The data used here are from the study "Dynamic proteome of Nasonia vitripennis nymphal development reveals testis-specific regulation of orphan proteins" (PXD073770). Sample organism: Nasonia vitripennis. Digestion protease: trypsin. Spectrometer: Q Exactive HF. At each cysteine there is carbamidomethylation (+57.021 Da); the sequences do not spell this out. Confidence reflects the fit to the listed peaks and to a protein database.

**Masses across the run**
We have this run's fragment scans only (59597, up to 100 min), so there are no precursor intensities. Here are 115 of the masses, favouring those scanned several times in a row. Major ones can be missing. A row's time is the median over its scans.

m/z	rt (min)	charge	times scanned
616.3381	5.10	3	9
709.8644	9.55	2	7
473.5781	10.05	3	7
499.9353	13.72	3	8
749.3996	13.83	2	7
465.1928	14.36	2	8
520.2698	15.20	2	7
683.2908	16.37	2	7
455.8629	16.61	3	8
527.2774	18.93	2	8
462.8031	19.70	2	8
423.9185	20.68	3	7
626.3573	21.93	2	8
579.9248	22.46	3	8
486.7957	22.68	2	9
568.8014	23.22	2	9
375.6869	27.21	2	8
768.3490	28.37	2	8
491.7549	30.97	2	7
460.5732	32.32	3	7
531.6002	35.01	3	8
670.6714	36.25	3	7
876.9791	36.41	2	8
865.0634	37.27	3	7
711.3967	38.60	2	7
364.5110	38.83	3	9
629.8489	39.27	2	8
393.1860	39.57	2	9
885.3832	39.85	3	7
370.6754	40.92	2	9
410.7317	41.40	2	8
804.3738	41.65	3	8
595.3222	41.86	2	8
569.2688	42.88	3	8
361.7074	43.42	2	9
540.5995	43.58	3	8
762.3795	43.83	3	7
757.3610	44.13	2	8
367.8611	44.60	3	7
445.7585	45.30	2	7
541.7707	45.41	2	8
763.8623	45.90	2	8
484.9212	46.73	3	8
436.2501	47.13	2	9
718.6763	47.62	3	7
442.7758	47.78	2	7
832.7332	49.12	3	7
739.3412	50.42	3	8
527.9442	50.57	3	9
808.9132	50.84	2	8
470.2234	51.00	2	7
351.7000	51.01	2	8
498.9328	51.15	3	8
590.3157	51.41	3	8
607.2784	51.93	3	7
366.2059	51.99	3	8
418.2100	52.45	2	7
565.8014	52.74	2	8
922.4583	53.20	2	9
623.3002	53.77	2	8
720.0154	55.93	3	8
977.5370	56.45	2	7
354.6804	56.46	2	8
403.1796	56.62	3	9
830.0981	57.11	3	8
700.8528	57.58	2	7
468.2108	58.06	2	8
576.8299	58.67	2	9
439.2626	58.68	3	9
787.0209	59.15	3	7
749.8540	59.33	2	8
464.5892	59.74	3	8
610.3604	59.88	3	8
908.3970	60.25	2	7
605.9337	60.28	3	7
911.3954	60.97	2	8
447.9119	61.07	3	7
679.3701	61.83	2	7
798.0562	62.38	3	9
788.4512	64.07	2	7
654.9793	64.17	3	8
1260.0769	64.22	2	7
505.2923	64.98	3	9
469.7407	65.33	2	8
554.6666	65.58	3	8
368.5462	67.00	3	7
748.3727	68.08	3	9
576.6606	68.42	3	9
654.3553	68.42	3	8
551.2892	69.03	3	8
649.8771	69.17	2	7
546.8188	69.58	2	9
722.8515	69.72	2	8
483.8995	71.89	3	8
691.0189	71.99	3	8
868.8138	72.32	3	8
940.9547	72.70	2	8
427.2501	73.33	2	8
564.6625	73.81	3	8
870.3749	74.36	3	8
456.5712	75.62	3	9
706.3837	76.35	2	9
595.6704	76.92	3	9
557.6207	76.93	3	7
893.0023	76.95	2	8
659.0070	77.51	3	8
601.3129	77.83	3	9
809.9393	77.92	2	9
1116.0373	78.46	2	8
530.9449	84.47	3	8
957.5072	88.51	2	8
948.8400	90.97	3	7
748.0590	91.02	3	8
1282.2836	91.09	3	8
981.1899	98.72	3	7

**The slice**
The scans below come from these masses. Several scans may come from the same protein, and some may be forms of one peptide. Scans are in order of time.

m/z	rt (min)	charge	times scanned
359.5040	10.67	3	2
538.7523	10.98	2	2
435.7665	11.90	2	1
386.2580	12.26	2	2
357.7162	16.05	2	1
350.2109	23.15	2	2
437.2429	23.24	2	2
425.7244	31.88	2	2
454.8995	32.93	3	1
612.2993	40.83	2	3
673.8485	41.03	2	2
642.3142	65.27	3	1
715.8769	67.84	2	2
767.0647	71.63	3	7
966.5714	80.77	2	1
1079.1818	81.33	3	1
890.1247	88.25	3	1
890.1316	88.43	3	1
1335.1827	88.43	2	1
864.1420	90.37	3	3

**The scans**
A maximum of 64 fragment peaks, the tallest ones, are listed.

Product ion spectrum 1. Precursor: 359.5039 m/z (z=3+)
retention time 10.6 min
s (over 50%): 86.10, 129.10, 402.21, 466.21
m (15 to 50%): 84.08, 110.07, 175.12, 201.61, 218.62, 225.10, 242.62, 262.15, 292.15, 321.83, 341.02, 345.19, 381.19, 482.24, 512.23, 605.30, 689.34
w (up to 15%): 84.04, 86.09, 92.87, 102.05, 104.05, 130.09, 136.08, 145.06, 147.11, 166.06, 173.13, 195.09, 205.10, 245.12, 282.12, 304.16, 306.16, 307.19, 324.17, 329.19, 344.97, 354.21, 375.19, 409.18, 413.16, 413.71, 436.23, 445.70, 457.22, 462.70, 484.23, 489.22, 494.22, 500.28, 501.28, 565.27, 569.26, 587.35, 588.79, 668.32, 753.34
Marked peaks: 175.12 (y(1) +R) | 262.15 (y(2) +S) | 409.18 (y(3) +M[Oxidation]) | 205.10 (y(3)^2) | 466.21 (y(4) +G) | 565.27 (y(5) +V) | 753.34 (y(7) +GM) | 445.70 (y(8)^2 +H) | 489.22 (y(9)^2 +S) | 324.17 (b(3) +VSH) | 381.19 (b(4) +G) | 512.23 (b(5) +M) | 668.32 (b(7) +VG) | 245.12 (y(2)-NH3) | 345.19 (y(3)-CH4SO) | 402.21 (y(4)-CH4SO) | 501.28 (y(5)-CH4SO) | 689.34 (y(7)-CH4SO) | 457.22 (y(9)-CH4SO^2) | 494.22 (b(5)-H2O) | 484.23 (a(5)) | 282.12 (internal-SHG) | 413.16 (internal-SHGM) | 104.05 (M immonium) | 110.07 (H immonium)
Call: VSHGMVGM[Oxidation]SR (very high, 99%)
Source protein: Cytosol aminopeptidase domain-containing protein (A0A7M7IVJ9)

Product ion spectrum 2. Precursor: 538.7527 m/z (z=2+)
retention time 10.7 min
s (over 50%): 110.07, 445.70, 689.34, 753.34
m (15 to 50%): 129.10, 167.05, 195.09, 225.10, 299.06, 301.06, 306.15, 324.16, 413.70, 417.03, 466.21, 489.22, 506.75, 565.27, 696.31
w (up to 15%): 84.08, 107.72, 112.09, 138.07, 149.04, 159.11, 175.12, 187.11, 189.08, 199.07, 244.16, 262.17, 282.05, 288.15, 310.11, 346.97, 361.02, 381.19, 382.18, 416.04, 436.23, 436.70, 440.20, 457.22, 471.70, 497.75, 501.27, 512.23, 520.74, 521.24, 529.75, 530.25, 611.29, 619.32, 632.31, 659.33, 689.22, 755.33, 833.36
Same neutral mass as scan 1, at another charge and at about the same time. The peaks in common include that scan's b(4), b(5), y(1), y(4), y(5), y(7), y(8)^2 and y(9)^2.
Marked peaks: 175.12 (y(1) +R) | 466.21 (y(4) +GM[Oxidation]S) | 565.27 (y(5) +V) | 696.31 (y(6) +M) | 753.34 (y(7) +G) | 445.70 (y(8)^2 +H) | 489.22 (y(9)^2 +S) | 187.11 (b(2) +VS) | 324.16 (b(3) +H) | 381.19 (b(4) +G) | 512.23 (b(5) +M) | 611.29 (b(6) +V) | 306.15 (b(6)^2) | 501.27 (y(5)-CH4SO) | 632.31 (y(6)-CH4SO) | 689.34 (y(7)-CH4SO) | 413.70 (y(8)-CH4SO^2) | 436.70 (y(8)-H2O^2) | 457.22 (y(9)-CH4SO^2) | 159.11 (a(2)) | 506.75 (precursor-CH4SO^2) | 529.75 (precursor-H2O^2) | 195.09 (internal-HG) | 225.10 (internal-SH) | 110.07 (H immonium) | 112.09 (R-NH3 immonium)
Call: VSHGMVGM[Oxidation]SR (very high, 99%)
Source protein: Cytosol aminopeptidase domain-containing protein (A0A7M7IVJ9)

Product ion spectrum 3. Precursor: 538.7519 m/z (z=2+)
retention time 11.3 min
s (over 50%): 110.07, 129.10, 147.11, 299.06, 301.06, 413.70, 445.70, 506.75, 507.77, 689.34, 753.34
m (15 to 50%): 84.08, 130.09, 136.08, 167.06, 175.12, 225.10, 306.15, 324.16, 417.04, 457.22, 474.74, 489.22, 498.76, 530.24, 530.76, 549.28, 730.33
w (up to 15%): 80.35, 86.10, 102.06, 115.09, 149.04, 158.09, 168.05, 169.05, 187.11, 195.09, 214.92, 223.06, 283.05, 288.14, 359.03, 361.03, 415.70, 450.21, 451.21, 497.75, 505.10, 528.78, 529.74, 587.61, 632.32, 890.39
Same neutral mass as scan 1, in a different charge state. A modification may sit on another residue here, which would move the fragments between the two sites. The peaks in common include that scan's b(3), y(1), y(7), y(8)^2 and y(9)^2.
Marked peaks: 175.12 (y(1) +R) | 450.21 (y(4) +GMS) | 549.28 (y(5) +V) | 753.34 (y(7) +GM[Oxidation]) | 890.39 (y(8) +H) | 445.70 (y(8)^2) | 489.22 (y(9)^2 +S) | 187.11 (b(2) +VS) | 324.16 (b(3) +H) | 158.09 (y(1)-NH3) | 632.32 (y(6)-CH4SO) | 689.34 (y(7)-CH4SO) | 413.70 (y(8)-CH4SO^2) | 457.22 (y(9)-CH4SO^2) | 306.15 (b(3)-H2O) | 506.75 (precursor-CH4SO^2) | 529.74 (precursor-H2O^2) | 530.24 (precursor-NH3^2) | 110.07 (H immonium)
Call: VSHGM[Oxidation]VGMSR (very high, 99%)
Source protein: Cytosol aminopeptidase domain-containing protein (A0A7M7IVJ9)

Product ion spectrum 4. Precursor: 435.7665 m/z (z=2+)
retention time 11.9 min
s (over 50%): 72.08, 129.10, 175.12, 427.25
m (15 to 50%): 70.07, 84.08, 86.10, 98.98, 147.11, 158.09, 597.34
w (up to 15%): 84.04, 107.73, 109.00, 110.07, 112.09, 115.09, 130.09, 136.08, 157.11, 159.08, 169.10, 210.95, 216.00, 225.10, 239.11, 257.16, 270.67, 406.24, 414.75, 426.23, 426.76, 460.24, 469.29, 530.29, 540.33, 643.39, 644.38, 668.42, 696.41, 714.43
Marked peaks: 175.12 (y(1) +R) | 643.39 (y(6)) | 714.43 (y(7) +A) | 469.29 (b(4)) | 540.33 (b(5) +A) | 270.67 (b(5)^2) | 597.34 (b(6) +G) | 696.41 (b(7) +V) | 157.11 (y(1)-H2O) | 158.09 (y(1)-NH3) | 257.16 (y(2)-NH3) | 668.42 (a(7)) | 426.76 (precursor-H2O^2) | 427.25 (precursor-NH3^2) | 72.08 (V immonium) | 84.04 (Q-NH3 immonium) | 86.10 (L/I immonium) | 112.09 (R-NH3 immonium)
Call: RALQAGVR (very high, 99%)
Source protein: Cytosol aminopeptidase domain-containing protein (A0A7M7IVJ9)

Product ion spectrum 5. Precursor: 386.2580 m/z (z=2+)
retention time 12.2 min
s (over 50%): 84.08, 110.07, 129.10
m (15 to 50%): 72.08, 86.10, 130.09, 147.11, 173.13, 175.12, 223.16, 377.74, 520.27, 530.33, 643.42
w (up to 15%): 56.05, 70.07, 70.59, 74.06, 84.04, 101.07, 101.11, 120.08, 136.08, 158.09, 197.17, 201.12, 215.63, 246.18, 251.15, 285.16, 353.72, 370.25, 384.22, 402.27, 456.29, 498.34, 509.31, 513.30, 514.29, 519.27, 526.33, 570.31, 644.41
Marked peaks: 147.11 (y(1) +K) | 246.18 (y(2) +V) | 402.27 (y(4) +GV) | 530.33 (y(5) +Q) | 643.42 (y(6) +L) | 370.25 (b(3) +KLQ) | 526.33 (b(5) +GV) | 129.10 (y(1)-H2O) | 130.09 (y(1)-NH3) | 513.30 (y(5)-NH3) | 509.31 (b(5)-NH3) | 101.11 (a(1)) | 498.34 (a(5)) | 377.74 (precursor-NH3^2) | 285.16 (internal-QGV) | 384.22 (internal-QGVV) | 72.08 (V immonium) | 84.04 (Q-NH3 immonium) | 84.08 (K-NH3 immonium) | 86.10 (L/I immonium) | 101.07 (Q immonium)
Call: KLQGVVK (very high, 99%)
Source protein: Cytosol aminopeptidase domain-containing protein (A0A7M7IVJ9)

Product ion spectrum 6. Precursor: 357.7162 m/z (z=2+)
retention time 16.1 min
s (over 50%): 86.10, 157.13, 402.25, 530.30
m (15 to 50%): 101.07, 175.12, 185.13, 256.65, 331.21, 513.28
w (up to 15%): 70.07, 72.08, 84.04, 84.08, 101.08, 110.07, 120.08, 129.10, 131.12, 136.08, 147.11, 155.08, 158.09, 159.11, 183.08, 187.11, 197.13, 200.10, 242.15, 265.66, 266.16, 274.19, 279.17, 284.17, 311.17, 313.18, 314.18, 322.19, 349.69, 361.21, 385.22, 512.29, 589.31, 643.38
Compared with scan 4, the neutral mass is about 156.10 Da lighter. Shared peaks include that scan's y(1) and y(6). Moved by the same mass: that scan's b(4) to 313.18 (b(3) here).
Marked peaks: 175.12 (y(1) +R) | 274.19 (y(2) +V) | 331.21 (y(3) +G) | 402.25 (y(4) +A) | 530.30 (y(5) +Q) | 265.66 (y(5)^2) | 643.38 (y(6) +L) | 322.19 (y(6)^2) | 185.13 (b(2) +AL) | 313.18 (b(3) +Q) | 158.09 (y(1)-NH3) | 314.18 (y(3)-NH3) | 385.22 (y(4)-NH3) | 513.28 (y(5)-NH3) | 157.13 (a(2)) | 200.10 (internal-QA) | 242.15 (internal-LQ) | 72.08 (V immonium) | 84.04 (Q-NH3 immonium) | 86.10 (L/I immonium) | 101.07 (Q immonium)
Call: ALQAGVR (very high, 99%)
Source protein: Cytosol aminopeptidase domain-containing protein (A0A7M7IVJ9)

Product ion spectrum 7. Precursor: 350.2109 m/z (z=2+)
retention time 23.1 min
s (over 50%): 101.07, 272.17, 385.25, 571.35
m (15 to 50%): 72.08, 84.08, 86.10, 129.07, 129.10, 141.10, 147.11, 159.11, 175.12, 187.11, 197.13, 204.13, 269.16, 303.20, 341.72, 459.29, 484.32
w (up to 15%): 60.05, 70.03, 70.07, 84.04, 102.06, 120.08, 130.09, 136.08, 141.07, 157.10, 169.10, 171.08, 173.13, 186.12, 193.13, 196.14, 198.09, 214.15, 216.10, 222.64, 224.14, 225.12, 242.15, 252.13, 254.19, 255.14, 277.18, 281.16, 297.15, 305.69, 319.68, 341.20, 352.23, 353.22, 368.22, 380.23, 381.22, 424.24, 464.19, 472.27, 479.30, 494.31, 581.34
Marked peaks: 175.12 (y(1) +R) | 272.17 (y(2) +P) | 385.25 (y(3) +I) | 484.32 (y(4) +V) | 571.35 (y(5) +S) | 129.07 (b(2) +GA) | 216.10 (b(3) +S) | 255.14 (y(2)-NH3) | 368.22 (y(3)-NH3) | 277.18 (y(5)-H2O^2) | 198.09 (b(3)-H2O) | 297.15 (b(4)-H2O) | 101.07 (a(2)) | 341.20 (precursor-H2O^2) | 159.11 (internal-SV-CO) | 169.10 (internal-SV-H2O) | 187.11 (internal-SV) | 60.05 (S immonium) | 70.07 (P immonium) | 72.08 (V immonium) | 86.10 (L/I immonium)
Call: GASVIPR (very high, 99%)
Source protein: Cytosol aminopeptidase domain-containing protein (A0A7M7IVJ9)

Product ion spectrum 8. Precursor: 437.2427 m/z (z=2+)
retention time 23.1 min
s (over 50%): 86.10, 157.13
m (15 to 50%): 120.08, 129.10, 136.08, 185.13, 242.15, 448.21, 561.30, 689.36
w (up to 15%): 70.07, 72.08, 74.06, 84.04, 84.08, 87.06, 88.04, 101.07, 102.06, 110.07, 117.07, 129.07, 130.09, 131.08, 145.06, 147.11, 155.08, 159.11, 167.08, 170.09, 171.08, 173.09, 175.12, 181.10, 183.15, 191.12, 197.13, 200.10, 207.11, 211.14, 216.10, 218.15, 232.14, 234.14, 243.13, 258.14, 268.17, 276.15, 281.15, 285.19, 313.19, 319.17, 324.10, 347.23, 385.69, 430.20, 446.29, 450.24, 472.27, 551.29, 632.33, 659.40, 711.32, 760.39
Marked peaks: 175.12 (y(1) +R) | 232.14 (y(2) +G) | 319.17 (y(3) +S) | 448.21 (y(4) +E) | 561.30 (y(5) +L) | 281.15 (y(5)^2) | 632.33 (y(6) +A) | 689.36 (y(7) +G) | 760.39 (y(8) +A) | 185.13 (b(2) +LA) | 242.15 (b(3) +G) | 313.19 (b(4) +A) | 430.20 (y(4)-H2O) | 216.10 (y(4)-NH3^2) | 157.13 (a(2)) | 285.19 (a(4)) | 101.07 (internal-AG-CO) | 117.07 (internal-SG-CO) | 129.07 (internal-AG) | 145.06 (internal-SG) | 200.10 (internal-AGA) | 243.13 (internal-LE) | 84.04 (E-H2O immonium) | 86.10 (L/I immonium) | 102.06 (E immonium)
Call: LAGALESGR (very high, 99%)
Source protein: Cytosol aminopeptidase domain-containing protein (A0A7M7IVJ9)

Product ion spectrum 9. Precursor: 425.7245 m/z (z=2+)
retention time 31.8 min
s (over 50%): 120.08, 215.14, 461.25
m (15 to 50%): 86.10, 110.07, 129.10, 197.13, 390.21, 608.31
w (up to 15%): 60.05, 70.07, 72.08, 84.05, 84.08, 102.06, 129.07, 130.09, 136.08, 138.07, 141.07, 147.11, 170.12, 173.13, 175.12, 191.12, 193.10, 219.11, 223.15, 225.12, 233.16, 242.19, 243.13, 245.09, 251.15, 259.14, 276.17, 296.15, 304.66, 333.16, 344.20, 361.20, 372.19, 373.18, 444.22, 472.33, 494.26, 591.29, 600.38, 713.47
Marked peaks: 175.12 (y(1) +R) | 276.17 (y(2) +T) | 608.31 (y(5) +FAN) | 304.66 (y(5)^2) | 361.20 (y(6)^2 +L) | 243.13 (b(2) +EL) | 259.14 (y(2)-NH3) | 373.18 (y(3)-NH3) | 444.22 (y(4)-NH3) | 591.29 (y(5)-NH3) | 296.15 (y(5)-NH3^2) | 225.12 (b(2)-H2O) | 372.19 (b(3)-H2O) | 102.06 (a(1)) | 215.14 (a(2)) | 191.12 (internal-FA-CO) | 219.11 (internal-FA) | 333.16 (internal-FAN) | 84.05 (E-H2O immonium) | 86.10 (L/I immonium) | 120.08 (F immonium)
Call: ELFANTR (very high, 99%)
Source protein: Cytosol aminopeptidase domain-containing protein (A0A7M7IVJ9)

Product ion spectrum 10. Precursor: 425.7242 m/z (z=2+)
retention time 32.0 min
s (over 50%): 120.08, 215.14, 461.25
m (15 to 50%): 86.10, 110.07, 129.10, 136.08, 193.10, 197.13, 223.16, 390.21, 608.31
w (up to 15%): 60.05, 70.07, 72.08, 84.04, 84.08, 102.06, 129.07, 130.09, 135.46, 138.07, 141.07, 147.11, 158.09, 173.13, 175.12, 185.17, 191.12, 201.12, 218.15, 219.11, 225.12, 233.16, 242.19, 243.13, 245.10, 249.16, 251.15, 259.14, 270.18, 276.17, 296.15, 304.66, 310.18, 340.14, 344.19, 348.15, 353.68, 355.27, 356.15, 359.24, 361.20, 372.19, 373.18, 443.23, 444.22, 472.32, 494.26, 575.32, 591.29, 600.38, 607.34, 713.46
Same precursor as scan 9 and at about the same time. Shared peaks include scan 9's b(2), y(1), y(2), y(5), y(5)^2 and y(6)^2.
Marked peaks: 175.12 (y(1) +R) | 276.17 (y(2) +T) | 608.31 (y(5) +FAN) | 304.66 (y(5)^2) | 361.20 (y(6)^2 +L) | 243.13 (b(2) +EL) | 158.09 (y(1)-NH3) | 259.14 (y(2)-NH3) | 373.18 (y(3)-NH3) | 444.22 (y(4)-NH3) | 591.29 (y(5)-NH3) | 296.15 (y(5)-NH3^2) | 225.12 (b(2)-H2O) | 372.19 (b(3)-H2O) | 443.23 (b(4)-H2O) | 102.06 (a(1)) | 215.14 (a(2)) | 191.12 (internal-FA-CO) | 219.11 (internal-FA) | 84.04 (E-H2O immonium) | 86.10 (L/I immonium) | 120.08 (F immonium)
Call: ELFANTR (very high, 99%)
Source protein: Cytosol aminopeptidase domain-containing protein (A0A7M7IVJ9)

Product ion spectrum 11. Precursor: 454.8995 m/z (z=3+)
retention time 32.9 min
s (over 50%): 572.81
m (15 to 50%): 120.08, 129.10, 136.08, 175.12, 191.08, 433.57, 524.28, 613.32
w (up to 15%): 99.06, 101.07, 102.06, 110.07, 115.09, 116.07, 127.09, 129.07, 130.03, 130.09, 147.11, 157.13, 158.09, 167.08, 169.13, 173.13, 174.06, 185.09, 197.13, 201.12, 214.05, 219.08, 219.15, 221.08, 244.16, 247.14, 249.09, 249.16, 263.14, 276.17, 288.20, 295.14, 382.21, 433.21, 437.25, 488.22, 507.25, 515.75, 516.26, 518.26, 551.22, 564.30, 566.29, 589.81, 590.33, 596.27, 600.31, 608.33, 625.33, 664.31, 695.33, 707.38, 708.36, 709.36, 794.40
Marked peaks: 175.12 (y(1) +R) | 437.25 (y(3) +YV) | 566.29 (y(4) +E) | 695.33 (y(5) +E) | 794.40 (y(6) +V) | 524.28 (y(8)^2 +PR) | 572.81 (y(9)^2 +P) | 382.21 (y(9)^3) | 608.33 (y(10)^2 +A) | 219.08 (b(2) +M[Oxidation]A) | 158.09 (y(1)-NH3) | 564.30 (y(9)-NH3^2) | 191.08 (a(2)) | 433.57 (precursor-CH4SO^3) | 263.14 (internal-YV) | 102.06 (E immonium) | 136.08 (Y immonium)
Call: M[Oxidation]APPRVEEYVR (very high, 99%)
Source protein: Cytosol aminopeptidase domain-containing protein (A0A7M7IVJ9)

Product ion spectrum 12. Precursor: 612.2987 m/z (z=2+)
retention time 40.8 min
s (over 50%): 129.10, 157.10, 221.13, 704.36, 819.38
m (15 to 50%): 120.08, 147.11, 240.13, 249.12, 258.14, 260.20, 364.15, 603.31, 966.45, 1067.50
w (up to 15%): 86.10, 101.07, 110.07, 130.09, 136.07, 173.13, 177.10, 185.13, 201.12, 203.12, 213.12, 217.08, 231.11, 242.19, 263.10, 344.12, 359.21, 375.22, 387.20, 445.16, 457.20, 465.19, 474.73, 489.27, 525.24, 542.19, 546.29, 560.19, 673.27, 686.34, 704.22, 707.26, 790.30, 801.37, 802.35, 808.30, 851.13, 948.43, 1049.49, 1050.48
Marked peaks: 147.11 (y(1) +K) | 260.20 (y(2) +I) | 375.22 (y(3) +D) | 489.27 (y(4) +N) | 546.29 (y(5) +G) | 603.31 (y(6) +G) | 704.36 (y(7) +T) | 819.38 (y(8) +D) | 966.45 (y(9) +F) | 1067.50 (y(10) +T) | 157.10 (b(2) +GV) | 258.14 (b(3) +T) | 130.09 (y(1)-NH3) | 242.19 (y(2)-H2O) | 686.34 (y(7)-H2O) | 801.37 (y(8)-H2O) | 802.35 (y(8)-NH3) | 948.43 (y(9)-H2O) | 474.73 (y(9)-H2O^2) | 1049.49 (y(10)-H2O) | 525.24 (y(10)-H2O^2) | 240.13 (b(3)-H2O) | 387.20 (b(4)-H2O) | 129.10 (a(2)) | 173.13 (internal-VT-CO) | 201.12 (internal-VT) | 217.08 (internal-DT) | 221.13 (internal-TF-CO) | 231.11 (internal-TF-H2O) | 249.12 (internal-TF) | 263.10 (internal-FD) | 344.12 (internal-GGND) | 364.15 (internal-TFD) | 465.19 (internal-TFDT) | 86.10 (L/I immonium) | 120.08 (F immonium)
Call: GVTFDTGGNDIK (very high, 99%)
Source protein: Cytosol aminopeptidase domain-containing protein (A0A7M7IVJ9)

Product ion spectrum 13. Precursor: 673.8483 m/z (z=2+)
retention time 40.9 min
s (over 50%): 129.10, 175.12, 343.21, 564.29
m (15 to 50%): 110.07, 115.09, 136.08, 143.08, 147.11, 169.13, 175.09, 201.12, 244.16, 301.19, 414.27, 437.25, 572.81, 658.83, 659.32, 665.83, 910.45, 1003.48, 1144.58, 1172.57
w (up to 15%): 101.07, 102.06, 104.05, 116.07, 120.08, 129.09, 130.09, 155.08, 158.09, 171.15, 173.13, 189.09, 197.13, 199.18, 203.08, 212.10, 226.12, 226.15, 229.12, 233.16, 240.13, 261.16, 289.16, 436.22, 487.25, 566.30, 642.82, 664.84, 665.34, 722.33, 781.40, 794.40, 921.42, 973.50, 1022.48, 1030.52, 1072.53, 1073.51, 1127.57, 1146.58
Against scan 11, this peptide measures about 15.99 Da lighter. The peaks in common include that scan's y(1), y(3), y(4), y(6) and y(9)^2. Moved by the same mass: that scan's b(2) to 203.08.
Marked peaks: 175.12 (y(1) +R) | 437.25 (y(3) +YV) | 566.30 (y(4) +E) | 794.40 (y(6) +VE) | 572.81 (y(9)^2 +PPR) | 203.08 (b(2) +MA) | 781.40 (b(7)) | 910.45 (b(8) +E) | 1073.51 (b(9) +Y) | 1172.57 (b(10) +V) | 158.09 (y(1)-NH3) | 1030.52 (y(8)-NH3) | 1127.57 (y(9)-NH3) | 564.29 (y(9)-NH3^2) | 175.09 (a(2)) | 1144.58 (a(10)) | 664.84 (precursor-H2O^2) | 665.34 (precursor-NH3^2) | 102.06 (E immonium) | 104.05 (M immonium) | 136.08 (Y immonium)
Call: MAPPRVEEYVR (very high, 99%)
Source protein: Cytosol aminopeptidase domain-containing protein (A0A7M7IVJ9)

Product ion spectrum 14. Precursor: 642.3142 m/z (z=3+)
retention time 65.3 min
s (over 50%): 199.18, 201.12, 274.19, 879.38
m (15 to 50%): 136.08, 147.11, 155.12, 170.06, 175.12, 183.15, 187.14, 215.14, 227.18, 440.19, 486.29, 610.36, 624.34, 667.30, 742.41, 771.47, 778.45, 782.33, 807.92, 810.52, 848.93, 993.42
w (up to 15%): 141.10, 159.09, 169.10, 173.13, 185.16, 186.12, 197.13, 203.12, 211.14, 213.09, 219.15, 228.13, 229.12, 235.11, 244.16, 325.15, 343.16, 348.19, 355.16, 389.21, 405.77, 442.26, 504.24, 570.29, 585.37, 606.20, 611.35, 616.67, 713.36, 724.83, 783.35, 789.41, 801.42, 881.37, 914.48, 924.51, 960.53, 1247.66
Marked peaks: 175.12 (y(1) +R) | 274.19 (y(2) +V) | 389.21 (y(3) +D) | 504.24 (y(4) +D) | 667.30 (y(5) +Y) | 782.33 (y(6) +D) | 879.38 (y(7) +P) | 440.19 (y(7)^2) | 993.42 (y(8) +N) | 724.83 (y(13)^2) | 227.18 (b(2) +LI) | 325.15 (y(5)-H2O^2) | 801.42 (b(8)-H2O) | 199.18 (a(2)) | 173.13 (internal-SI-CO) | 201.12 (internal-SI) | 213.09 (internal-PD) | 228.13 (internal-IN) | 343.16 (internal-SPTG) | 570.29 (internal-PTGSIN) | 606.20 (internal-PDYDD) | 136.08 (Y immonium)
Call: LIYSPTGSINPDYDDVR (very high, 99%)
Source protein: Cytosol aminopeptidase domain-containing protein (A0A7M7IVJ9)

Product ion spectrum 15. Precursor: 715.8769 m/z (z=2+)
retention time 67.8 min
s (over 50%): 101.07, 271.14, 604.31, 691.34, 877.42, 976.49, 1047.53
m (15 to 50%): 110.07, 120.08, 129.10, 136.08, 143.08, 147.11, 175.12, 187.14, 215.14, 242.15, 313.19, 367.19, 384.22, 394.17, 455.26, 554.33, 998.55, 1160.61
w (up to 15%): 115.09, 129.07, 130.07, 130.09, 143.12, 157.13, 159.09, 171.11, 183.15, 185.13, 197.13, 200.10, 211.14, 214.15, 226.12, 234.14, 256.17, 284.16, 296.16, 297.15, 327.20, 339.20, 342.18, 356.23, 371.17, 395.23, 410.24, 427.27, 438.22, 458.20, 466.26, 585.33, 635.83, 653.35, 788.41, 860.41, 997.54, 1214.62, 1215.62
Marked peaks: 147.11 (y(1) +K) | 234.14 (y(2) +S) | 394.17 (y(3) +C) | 604.31 (y(5) +PI) | 691.34 (y(6) +S) | 877.42 (y(7) +W) | 976.49 (y(8) +V) | 1047.53 (y(9) +A) | 1160.61 (y(10) +L) | 143.08 (b(2) +AA) | 271.14 (b(3) +Q) | 384.22 (b(4) +L) | 455.26 (b(5) +A) | 554.33 (b(6) +V) | 129.10 (y(1)-H2O) | 130.09 (y(1)-NH3) | 635.83 (y(11)-H2O^2) | 367.19 (b(4)-NH3) | 115.09 (a(2)) | 356.23 (a(4)) | 427.27 (a(5)) | 143.12 (internal-AV-CO) | 157.13 (internal-LA-CO) | 171.11 (internal-AV) | 183.15 (internal-PI-CO) | 185.13 (internal-LA) | 200.10 (internal-AQ) | 211.14 (internal-PI) | 214.15 (internal-QL-CO) | 242.15 (internal-QL) | 313.19 (internal-AQL) | 371.17 (internal-WSP) | 458.20 (internal-SPIC) | 101.07 (Q immonium) | 159.09 (W immonium)
Call: AAQLAVWSPICSK (very high, 99%)
Source protein: Cytosol aminopeptidase domain-containing protein (A0A7M7IVJ9)

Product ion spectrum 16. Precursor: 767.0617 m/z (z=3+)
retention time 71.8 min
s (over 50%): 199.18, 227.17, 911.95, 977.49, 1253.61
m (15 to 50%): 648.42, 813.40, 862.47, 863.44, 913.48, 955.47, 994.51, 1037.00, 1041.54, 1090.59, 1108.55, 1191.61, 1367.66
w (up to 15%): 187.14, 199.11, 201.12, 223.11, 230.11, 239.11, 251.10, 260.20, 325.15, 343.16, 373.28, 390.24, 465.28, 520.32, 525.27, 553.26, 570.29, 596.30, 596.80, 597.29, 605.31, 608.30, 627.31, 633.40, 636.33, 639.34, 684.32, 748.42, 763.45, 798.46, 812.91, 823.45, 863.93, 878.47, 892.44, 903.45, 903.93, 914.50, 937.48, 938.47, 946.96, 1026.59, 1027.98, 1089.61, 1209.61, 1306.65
Compared with scan 14, this peptide measures about 374.24 Da heavier. Recurring here: that scan's b(2). Shifted by that mass: scan 14's y(2) to 648.42 (y(5) here), y(3) to 763.45 (y(6) here), y(4) to 878.47 (y(7) here), y(5) to 1041.54 (y(8) here), y(7) to 1253.61 (y(10) here).
Marked peaks: 648.42 (y(5)) | 763.45 (y(6) +D) | 878.47 (y(7) +D) | 1041.54 (y(8) +Y) | 1253.61 (y(10) +PD) | 627.31 (y(10)^2) | 1367.66 (y(11) +N) | 812.91 (y(14)^2 +GSI) | 911.95 (y(16)^2 +PT) | 955.47 (y(17)^2 +S) | 1037.00 (y(18)^2 +Y) | 227.17 (b(2) +LI) | 390.24 (b(3) +Y) | 903.45 (y(16)-NH3^2) | 946.96 (y(17)-NH3^2) | 914.50 (b(9)-H2O) | 199.18 (a(2)) | 199.11 (internal-PT) | 201.12 (internal-SI) | 223.11 (internal-YS-CO) | 251.10 (internal-YS) | 343.16 (internal-SPTG) | 570.29 (internal-PTGSIN)
Call: LIYSPTGSINPDYDDVRVFK (very high, 99%)
Source protein: Cytosol aminopeptidase domain-containing protein (A0A7M7IVJ9)
Looks chimeric with: IITHPNFNGNTLDNDIM[Oxidation]LIK (3+), giving 260.20 (y(2)) | 373.28 (y(3)) | 465.28 (b(4)) | 520.32 (y(4)) | 633.40 (y(5)) | 862.47 (y(7)) | 977.49 (y(8)) | 994.51 (b(9)) | 1090.59 (y(9)) | 1108.55 (b(10))

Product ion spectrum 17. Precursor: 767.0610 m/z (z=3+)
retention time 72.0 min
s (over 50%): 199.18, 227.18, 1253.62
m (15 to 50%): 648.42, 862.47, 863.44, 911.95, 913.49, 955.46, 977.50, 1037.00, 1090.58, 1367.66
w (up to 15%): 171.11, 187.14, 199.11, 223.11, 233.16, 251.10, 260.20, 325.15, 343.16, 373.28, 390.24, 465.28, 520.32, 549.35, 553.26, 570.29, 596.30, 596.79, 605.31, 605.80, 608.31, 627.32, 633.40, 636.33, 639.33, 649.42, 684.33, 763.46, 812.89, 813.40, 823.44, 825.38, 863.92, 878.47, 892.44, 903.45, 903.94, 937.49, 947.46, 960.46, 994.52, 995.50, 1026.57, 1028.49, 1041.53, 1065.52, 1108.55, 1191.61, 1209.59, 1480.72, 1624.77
Same precursor as scan 16 and at about the same time. Recurring here: scan 16's y(8), y(10), y(10)^2, y(11), y(14)^2, y(16)^2, y(17)^2 and y(18)^2.
Marked peaks: 549.35 (y(4)) | 648.42 (y(5) +V) | 763.46 (y(6) +D) | 878.47 (y(7) +D) | 1041.53 (y(8) +Y) | 1253.62 (y(10) +PD) | 627.32 (y(10)^2) | 1367.66 (y(11) +N) | 684.33 (y(11)^2) | 1480.72 (y(12) +I) | 1624.77 (y(14) +GS) | 812.89 (y(14)^2) | 911.95 (y(16)^2 +PT) | 955.46 (y(17)^2 +S) | 1037.00 (y(18)^2 +Y) | 227.18 (b(2) +LI) | 390.24 (b(3) +Y) | 903.45 (y(16)-NH3^2) | 1028.49 (y(18)-NH3^2) | 199.18 (a(2)) | 171.11 (internal-PT-CO) | 199.11 (internal-PT) | 223.11 (internal-YS-CO) | 251.10 (internal-YS) | 343.16 (internal-SPTG) | 570.29 (internal-PTGSIN)
Call: LIYSPTGSINPDYDDVRVFK (very high, 99%)
Source protein: Cytosol aminopeptidase domain-containing protein (A0A7M7IVJ9)
Looks chimeric with: IITHPNFNGNTLDNDIM[Oxidation]LIK (3+), giving 260.20 (y(2)) | 373.28 (y(3)) | 465.28 (b(4)) | 520.32 (y(4)) | 633.40 (y(5)) | 862.47 (y(7)) | 937.49 (b(8)) | 977.50 (y(8)) | 1090.58 (y(9)) | 1108.55 (b(10))

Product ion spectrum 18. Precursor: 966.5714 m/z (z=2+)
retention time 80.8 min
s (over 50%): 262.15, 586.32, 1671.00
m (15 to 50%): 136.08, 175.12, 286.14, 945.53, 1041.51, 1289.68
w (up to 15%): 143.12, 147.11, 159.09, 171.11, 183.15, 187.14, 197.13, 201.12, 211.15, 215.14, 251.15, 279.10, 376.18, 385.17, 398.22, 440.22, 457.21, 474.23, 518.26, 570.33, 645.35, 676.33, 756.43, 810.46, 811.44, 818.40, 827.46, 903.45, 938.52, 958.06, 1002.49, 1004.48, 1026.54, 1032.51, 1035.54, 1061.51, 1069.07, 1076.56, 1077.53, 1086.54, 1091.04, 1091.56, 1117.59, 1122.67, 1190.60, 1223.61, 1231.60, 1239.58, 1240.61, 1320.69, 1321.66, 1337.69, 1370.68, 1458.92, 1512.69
Marked peaks: 175.12 (y(1) +R) | 262.15 (y(2) +S) | 474.23 (y(4) +PD) | 810.46 (b(8)) | 1458.92 (b(14)) | 1671.00 (b(16) +PD) | 457.21 (y(4)-NH3) | 958.06 (precursor-NH3^2)
Call: ALQAGVRNPLLVLLPDSR (low, 60%)
Source protein: Cytosol aminopeptidase domain-containing protein (A0A7M7IVJ9), if the peptide is right

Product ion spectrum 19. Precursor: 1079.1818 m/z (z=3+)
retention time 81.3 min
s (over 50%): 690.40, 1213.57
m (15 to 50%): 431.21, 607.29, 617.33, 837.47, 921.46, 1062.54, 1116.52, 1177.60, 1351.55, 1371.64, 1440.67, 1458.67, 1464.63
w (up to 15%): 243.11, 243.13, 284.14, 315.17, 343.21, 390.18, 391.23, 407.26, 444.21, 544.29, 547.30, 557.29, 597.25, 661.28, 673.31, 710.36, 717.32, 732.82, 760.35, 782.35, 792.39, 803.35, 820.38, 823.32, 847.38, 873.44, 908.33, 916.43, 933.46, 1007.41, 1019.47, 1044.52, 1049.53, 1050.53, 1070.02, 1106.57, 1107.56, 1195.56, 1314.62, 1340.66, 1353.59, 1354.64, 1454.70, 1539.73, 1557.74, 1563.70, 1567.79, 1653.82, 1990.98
Marked peaks: 391.23 (y(3) +PFK) | 617.33 (y(5) +PE) | 1019.47 (y(9)) | 1116.52 (y(10) +P) | 1213.57 (y(11) +P) | 607.29 (y(11)^2) | 1314.62 (y(12) +T) | 1371.64 (y(13) +G) | 1458.67 (y(14) +S) | 1557.74 (y(15) +V) | 243.13 (b(2) +IE) | 557.29 (b(5) +TNV) | 717.32 (b(6) +C) | 1351.55 (b(12)) | 1464.63 (b(13) +I) | 1563.70 (b(14) +V) | 1195.56 (y(11)-H2O) | 1440.67 (y(14)-H2O) | 1539.73 (y(15)-H2O) | 315.17 (internal-TNV) | 444.21 (internal-ETNV) | 597.25 (internal-PPGSEE) | 661.28 (internal-PDYDGI)
Call: IETNVCSPDYDGIVLVSGTPPGSEEPEPFK as its M+2 isotope (very high, 99%)
Source protein: Cytosol aminopeptidase domain-containing protein (A0A7M7IVJ9)

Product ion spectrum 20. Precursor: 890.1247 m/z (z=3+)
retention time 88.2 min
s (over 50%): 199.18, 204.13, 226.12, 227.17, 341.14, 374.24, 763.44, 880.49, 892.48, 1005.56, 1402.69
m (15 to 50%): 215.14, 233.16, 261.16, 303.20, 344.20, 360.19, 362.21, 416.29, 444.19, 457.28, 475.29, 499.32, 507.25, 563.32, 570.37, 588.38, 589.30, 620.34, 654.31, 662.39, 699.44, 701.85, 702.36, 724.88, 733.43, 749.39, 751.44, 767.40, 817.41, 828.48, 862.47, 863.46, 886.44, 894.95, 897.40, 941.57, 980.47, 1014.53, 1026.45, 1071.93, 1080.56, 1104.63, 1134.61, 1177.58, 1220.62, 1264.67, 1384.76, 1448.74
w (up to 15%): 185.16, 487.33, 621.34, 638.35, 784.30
Marked peaks: 204.13 (y(2) +GK) | 303.20 (y(3) +V) | 416.29 (y(4) +L) | 563.32 (y(5) +M[Oxidation]) | 662.39 (y(6) +V) | 763.44 (y(7) +T) | 892.48 (y(8) +E) | 1005.56 (y(9) +L) | 1104.63 (y(10) +V) | 1264.67 (y(11) +C) | 1448.74 (y(13) +PS) | 724.88 (y(13)^2) | 894.95 (y(16)^2 +PQD) | 227.17 (b(2) +II) | 374.24 (b(3) +F) | 487.33 (b(4) +L) | 588.38 (b(5) +T) | 751.44 (b(6) +Y) | 880.49 (b(7) +E) | 1220.62 (b(10) +PQD) | 499.32 (y(5)-CH4SO) | 699.44 (y(7)-CH4SO) | 828.48 (y(8)-CH4SO) | 941.57 (y(9)-CH4SO) | 886.44 (y(16)-NH3^2) | 570.37 (b(5)-H2O) | 733.43 (b(6)-H2O) | 862.47 (b(7)-H2O) | 199.18 (a(2)) | 215.14 (internal-LT) | 226.12 (internal-PQ) | 233.16 (internal-IF-CO) | 261.16 (internal-IF) | 341.14 (internal-PQD) | 344.20 (internal-FLT-H2O) | 360.19 (internal-VM[Oxidation]L) | 362.21 (internal-FLT) | 444.19 (internal-PSCV) | 507.25 (internal-LTYE)
Call: IIFLTYEPQDPSCVLETVM[Oxidation]LVGK (very high, 99%)
Source protein: Cytosol aminopeptidase domain-containing protein (A0A7M7IVJ9)

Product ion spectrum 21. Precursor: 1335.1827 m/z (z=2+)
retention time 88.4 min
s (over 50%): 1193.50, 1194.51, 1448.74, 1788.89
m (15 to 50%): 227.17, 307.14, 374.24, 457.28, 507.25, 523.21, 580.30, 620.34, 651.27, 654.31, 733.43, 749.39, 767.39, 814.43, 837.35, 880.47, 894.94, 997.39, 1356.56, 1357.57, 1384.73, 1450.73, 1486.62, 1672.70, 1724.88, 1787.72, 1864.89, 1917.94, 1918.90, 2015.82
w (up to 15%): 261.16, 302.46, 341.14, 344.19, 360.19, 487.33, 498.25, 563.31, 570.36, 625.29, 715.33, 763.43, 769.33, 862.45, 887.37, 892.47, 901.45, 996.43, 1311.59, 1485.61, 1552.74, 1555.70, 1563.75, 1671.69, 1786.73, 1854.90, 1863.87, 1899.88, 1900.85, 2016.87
Marked peaks: 563.31 (y(5)) | 763.43 (y(7) +TV) | 892.47 (y(8) +E) | 1448.74 (y(13)) | 1563.75 (y(14) +D) | 1788.89 (y(16) +PQ) | 894.94 (y(16)^2) | 1917.94 (y(17) +E) | 227.17 (b(2) +II) | 374.24 (b(3) +F) | 487.33 (b(4) +L) | 880.47 (b(7) +TYE) | 1724.88 (y(16)-CH4SO) | 1899.88 (y(17)-H2O) | 570.36 (b(5)-H2O) | 733.43 (b(6)-H2O) | 862.45 (b(7)-H2O) | 341.14 (internal-PQD) | 360.19 (internal-VM[Oxidation]L)
Call: IIFLTYEPQDPSCVLETVM[Oxidation]LVGK as its M+1 isotope (high, 90%)
Source protein: Cytosol aminopeptidase domain-containing protein (A0A7M7IVJ9)

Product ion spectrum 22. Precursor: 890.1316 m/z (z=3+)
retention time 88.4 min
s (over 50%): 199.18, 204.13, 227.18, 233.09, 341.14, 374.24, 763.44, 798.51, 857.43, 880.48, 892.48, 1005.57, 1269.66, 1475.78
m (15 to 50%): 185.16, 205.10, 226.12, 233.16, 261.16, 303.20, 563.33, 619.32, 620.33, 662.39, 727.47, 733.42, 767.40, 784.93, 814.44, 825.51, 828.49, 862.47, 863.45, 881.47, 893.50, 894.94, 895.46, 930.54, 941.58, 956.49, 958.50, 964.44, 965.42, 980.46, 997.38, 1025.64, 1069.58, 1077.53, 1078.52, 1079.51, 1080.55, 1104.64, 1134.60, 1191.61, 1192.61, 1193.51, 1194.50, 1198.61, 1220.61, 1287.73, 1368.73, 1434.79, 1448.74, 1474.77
The same precursor as scan 20 and at about the same time. Shared peaks include that scan's y(5), y(6), y(7), y(8), y(9), y(10), y(13) and y(16)^2.
Marked peaks: 204.13 (y(2) +GK) | 303.20 (y(3) +V) | 563.33 (y(5) +M[Oxidation]L) | 662.39 (y(6) +V) | 763.44 (y(7) +T) | 892.48 (y(8) +E) | 1005.57 (y(9) +L) | 1104.64 (y(10) +V) | 1448.74 (y(13) +PSC) | 894.94 (y(16)^2 +PQD) | 227.18 (b(2) +II) | 374.24 (b(3) +F) | 880.48 (b(7)) | 1220.61 (b(10) +PQD) | 828.49 (y(8)-CH4SO) | 733.42 (b(6)-H2O) | 862.47 (b(7)-H2O) | 199.18 (a(2)) | 341.14 (internal-PQD)
Call: IIFLTYEPQDPSCVLETVM[Oxidation]LVGK (high, 90%)
Source protein: Cytosol aminopeptidase domain-containing protein (A0A7M7IVJ9)

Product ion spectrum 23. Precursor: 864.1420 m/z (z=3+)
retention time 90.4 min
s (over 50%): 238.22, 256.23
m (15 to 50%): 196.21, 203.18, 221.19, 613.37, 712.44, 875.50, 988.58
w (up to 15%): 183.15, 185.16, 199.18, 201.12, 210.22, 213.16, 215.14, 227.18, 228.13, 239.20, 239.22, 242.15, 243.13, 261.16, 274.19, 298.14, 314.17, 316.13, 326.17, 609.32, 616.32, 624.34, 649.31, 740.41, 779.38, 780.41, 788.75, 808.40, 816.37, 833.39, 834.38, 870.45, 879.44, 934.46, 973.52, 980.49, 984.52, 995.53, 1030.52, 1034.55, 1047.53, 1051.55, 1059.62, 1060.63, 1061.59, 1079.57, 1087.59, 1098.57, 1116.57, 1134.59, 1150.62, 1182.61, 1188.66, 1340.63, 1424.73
Marked peaks: 274.19 (y(2) +VR) | 613.37 (y(5) +PLE) | 712.44 (y(6) +V) | 875.50 (y(7) +Y) | 988.58 (y(8) +L) | 1059.62 (y(9) +A) | 1188.66 (y(10) +E) | 1047.53 (b(9)) | 816.37 (b(7)-NH3) | 242.15 (internal-LGA) | 314.17 (internal-ALE)
Call: FENTELVTLLGALEALYVPLEVR as its M+1 isotope (high, 90%)
Source protein: Cytosol aminopeptidase domain-containing protein (A0A7M7IVJ9)

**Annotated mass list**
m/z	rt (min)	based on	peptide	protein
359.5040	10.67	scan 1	VSHGMVGM[Oxidation]SR	Cytosol aminopeptidase domain-containing protein (A0A7M7IVJ9)
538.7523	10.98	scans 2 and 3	VSHGMVGM[Oxidation]SR	Cytosol aminopeptidase domain-containing protein (A0A7M7IVJ9)
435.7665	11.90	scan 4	RALQAGVR	Cytosol aminopeptidase domain-containing protein (A0A7M7IVJ9)
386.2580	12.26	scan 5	KLQGVVK	Cytosol aminopeptidase domain-containing protein (A0A7M7IVJ9)
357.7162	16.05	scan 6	ALQAGVR	Cytosol aminopeptidase domain-containing protein (A0A7M7IVJ9)
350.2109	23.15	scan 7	GASVIPR	Cytosol aminopeptidase domain-containing protein (A0A7M7IVJ9)
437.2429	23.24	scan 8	LAGALESGR	Cytosol aminopeptidase domain-containing protein (A0A7M7IVJ9)
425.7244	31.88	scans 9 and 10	ELFANTR	Cytosol aminopeptidase domain-containing protein (A0A7M7IVJ9)
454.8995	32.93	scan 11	M[Oxidation]APPRVEEYVR	Cytosol aminopeptidase domain-containing protein (A0A7M7IVJ9)
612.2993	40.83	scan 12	GVTFDTGGNDIK	Cytosol aminopeptidase domain-containing protein (A0A7M7IVJ9)
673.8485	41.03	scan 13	MAPPRVEEYVR	Cytosol aminopeptidase domain-containing protein (A0A7M7IVJ9)
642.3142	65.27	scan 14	LIYSPTGSINPDYDDVR	Cytosol aminopeptidase domain-containing protein (A0A7M7IVJ9)
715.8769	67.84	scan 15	AAQLAVWSPICSK	Cytosol aminopeptidase domain-containing protein (A0A7M7IVJ9)
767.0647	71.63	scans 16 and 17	LIYSPTGSINPDYDDVRVFK	Cytosol aminopeptidase domain-containing protein (A0A7M7IVJ9)
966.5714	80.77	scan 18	ALQAGVRNPLLVLLPDSR (uncertain)	Cytosol aminopeptidase domain-containing protein (A0A7M7IVJ9), if the peptide is right
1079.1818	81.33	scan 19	IETNVCSPDYDGIVLVSGTPPGSEEPEPFK as its M+2 isotope	Cytosol aminopeptidase domain-containing protein (A0A7M7IVJ9)
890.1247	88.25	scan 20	IIFLTYEPQDPSCVLETVM[Oxidation]LVGK	Cytosol aminopeptidase domain-containing protein (A0A7M7IVJ9)
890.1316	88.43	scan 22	IIFLTYEPQDPSCVLETVM[Oxidation]LVGK	Cytosol aminopeptidase domain-containing protein (A0A7M7IVJ9)
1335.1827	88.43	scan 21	IIFLTYEPQDPSCVLETVM[Oxidation]LVGK as its M+1 isotope	Cytosol aminopeptidase domain-containing protein (A0A7M7IVJ9)
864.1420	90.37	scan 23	FENTELVTLLGALEALYVPLEVR as its M+1 isotope	Cytosol aminopeptidase domain-containing protein (A0A7M7IVJ9)

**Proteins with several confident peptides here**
- Scans 1, 2, 3, 4, 5, 6, 7, 8, 9, 10, 11, 12, 13, 14, 15, 16, 17, 19, 20, 21, 22 and 23: 15 peptides of Cytosol aminopeptidase domain-containing protein (A0A7M7IVJ9). These scans cover residues 82-111, 140-159, 168-175, 187-209, 219-247, 261-278, 303-309 and 314-358 of its 596 residues. Scan 18 may belong here too.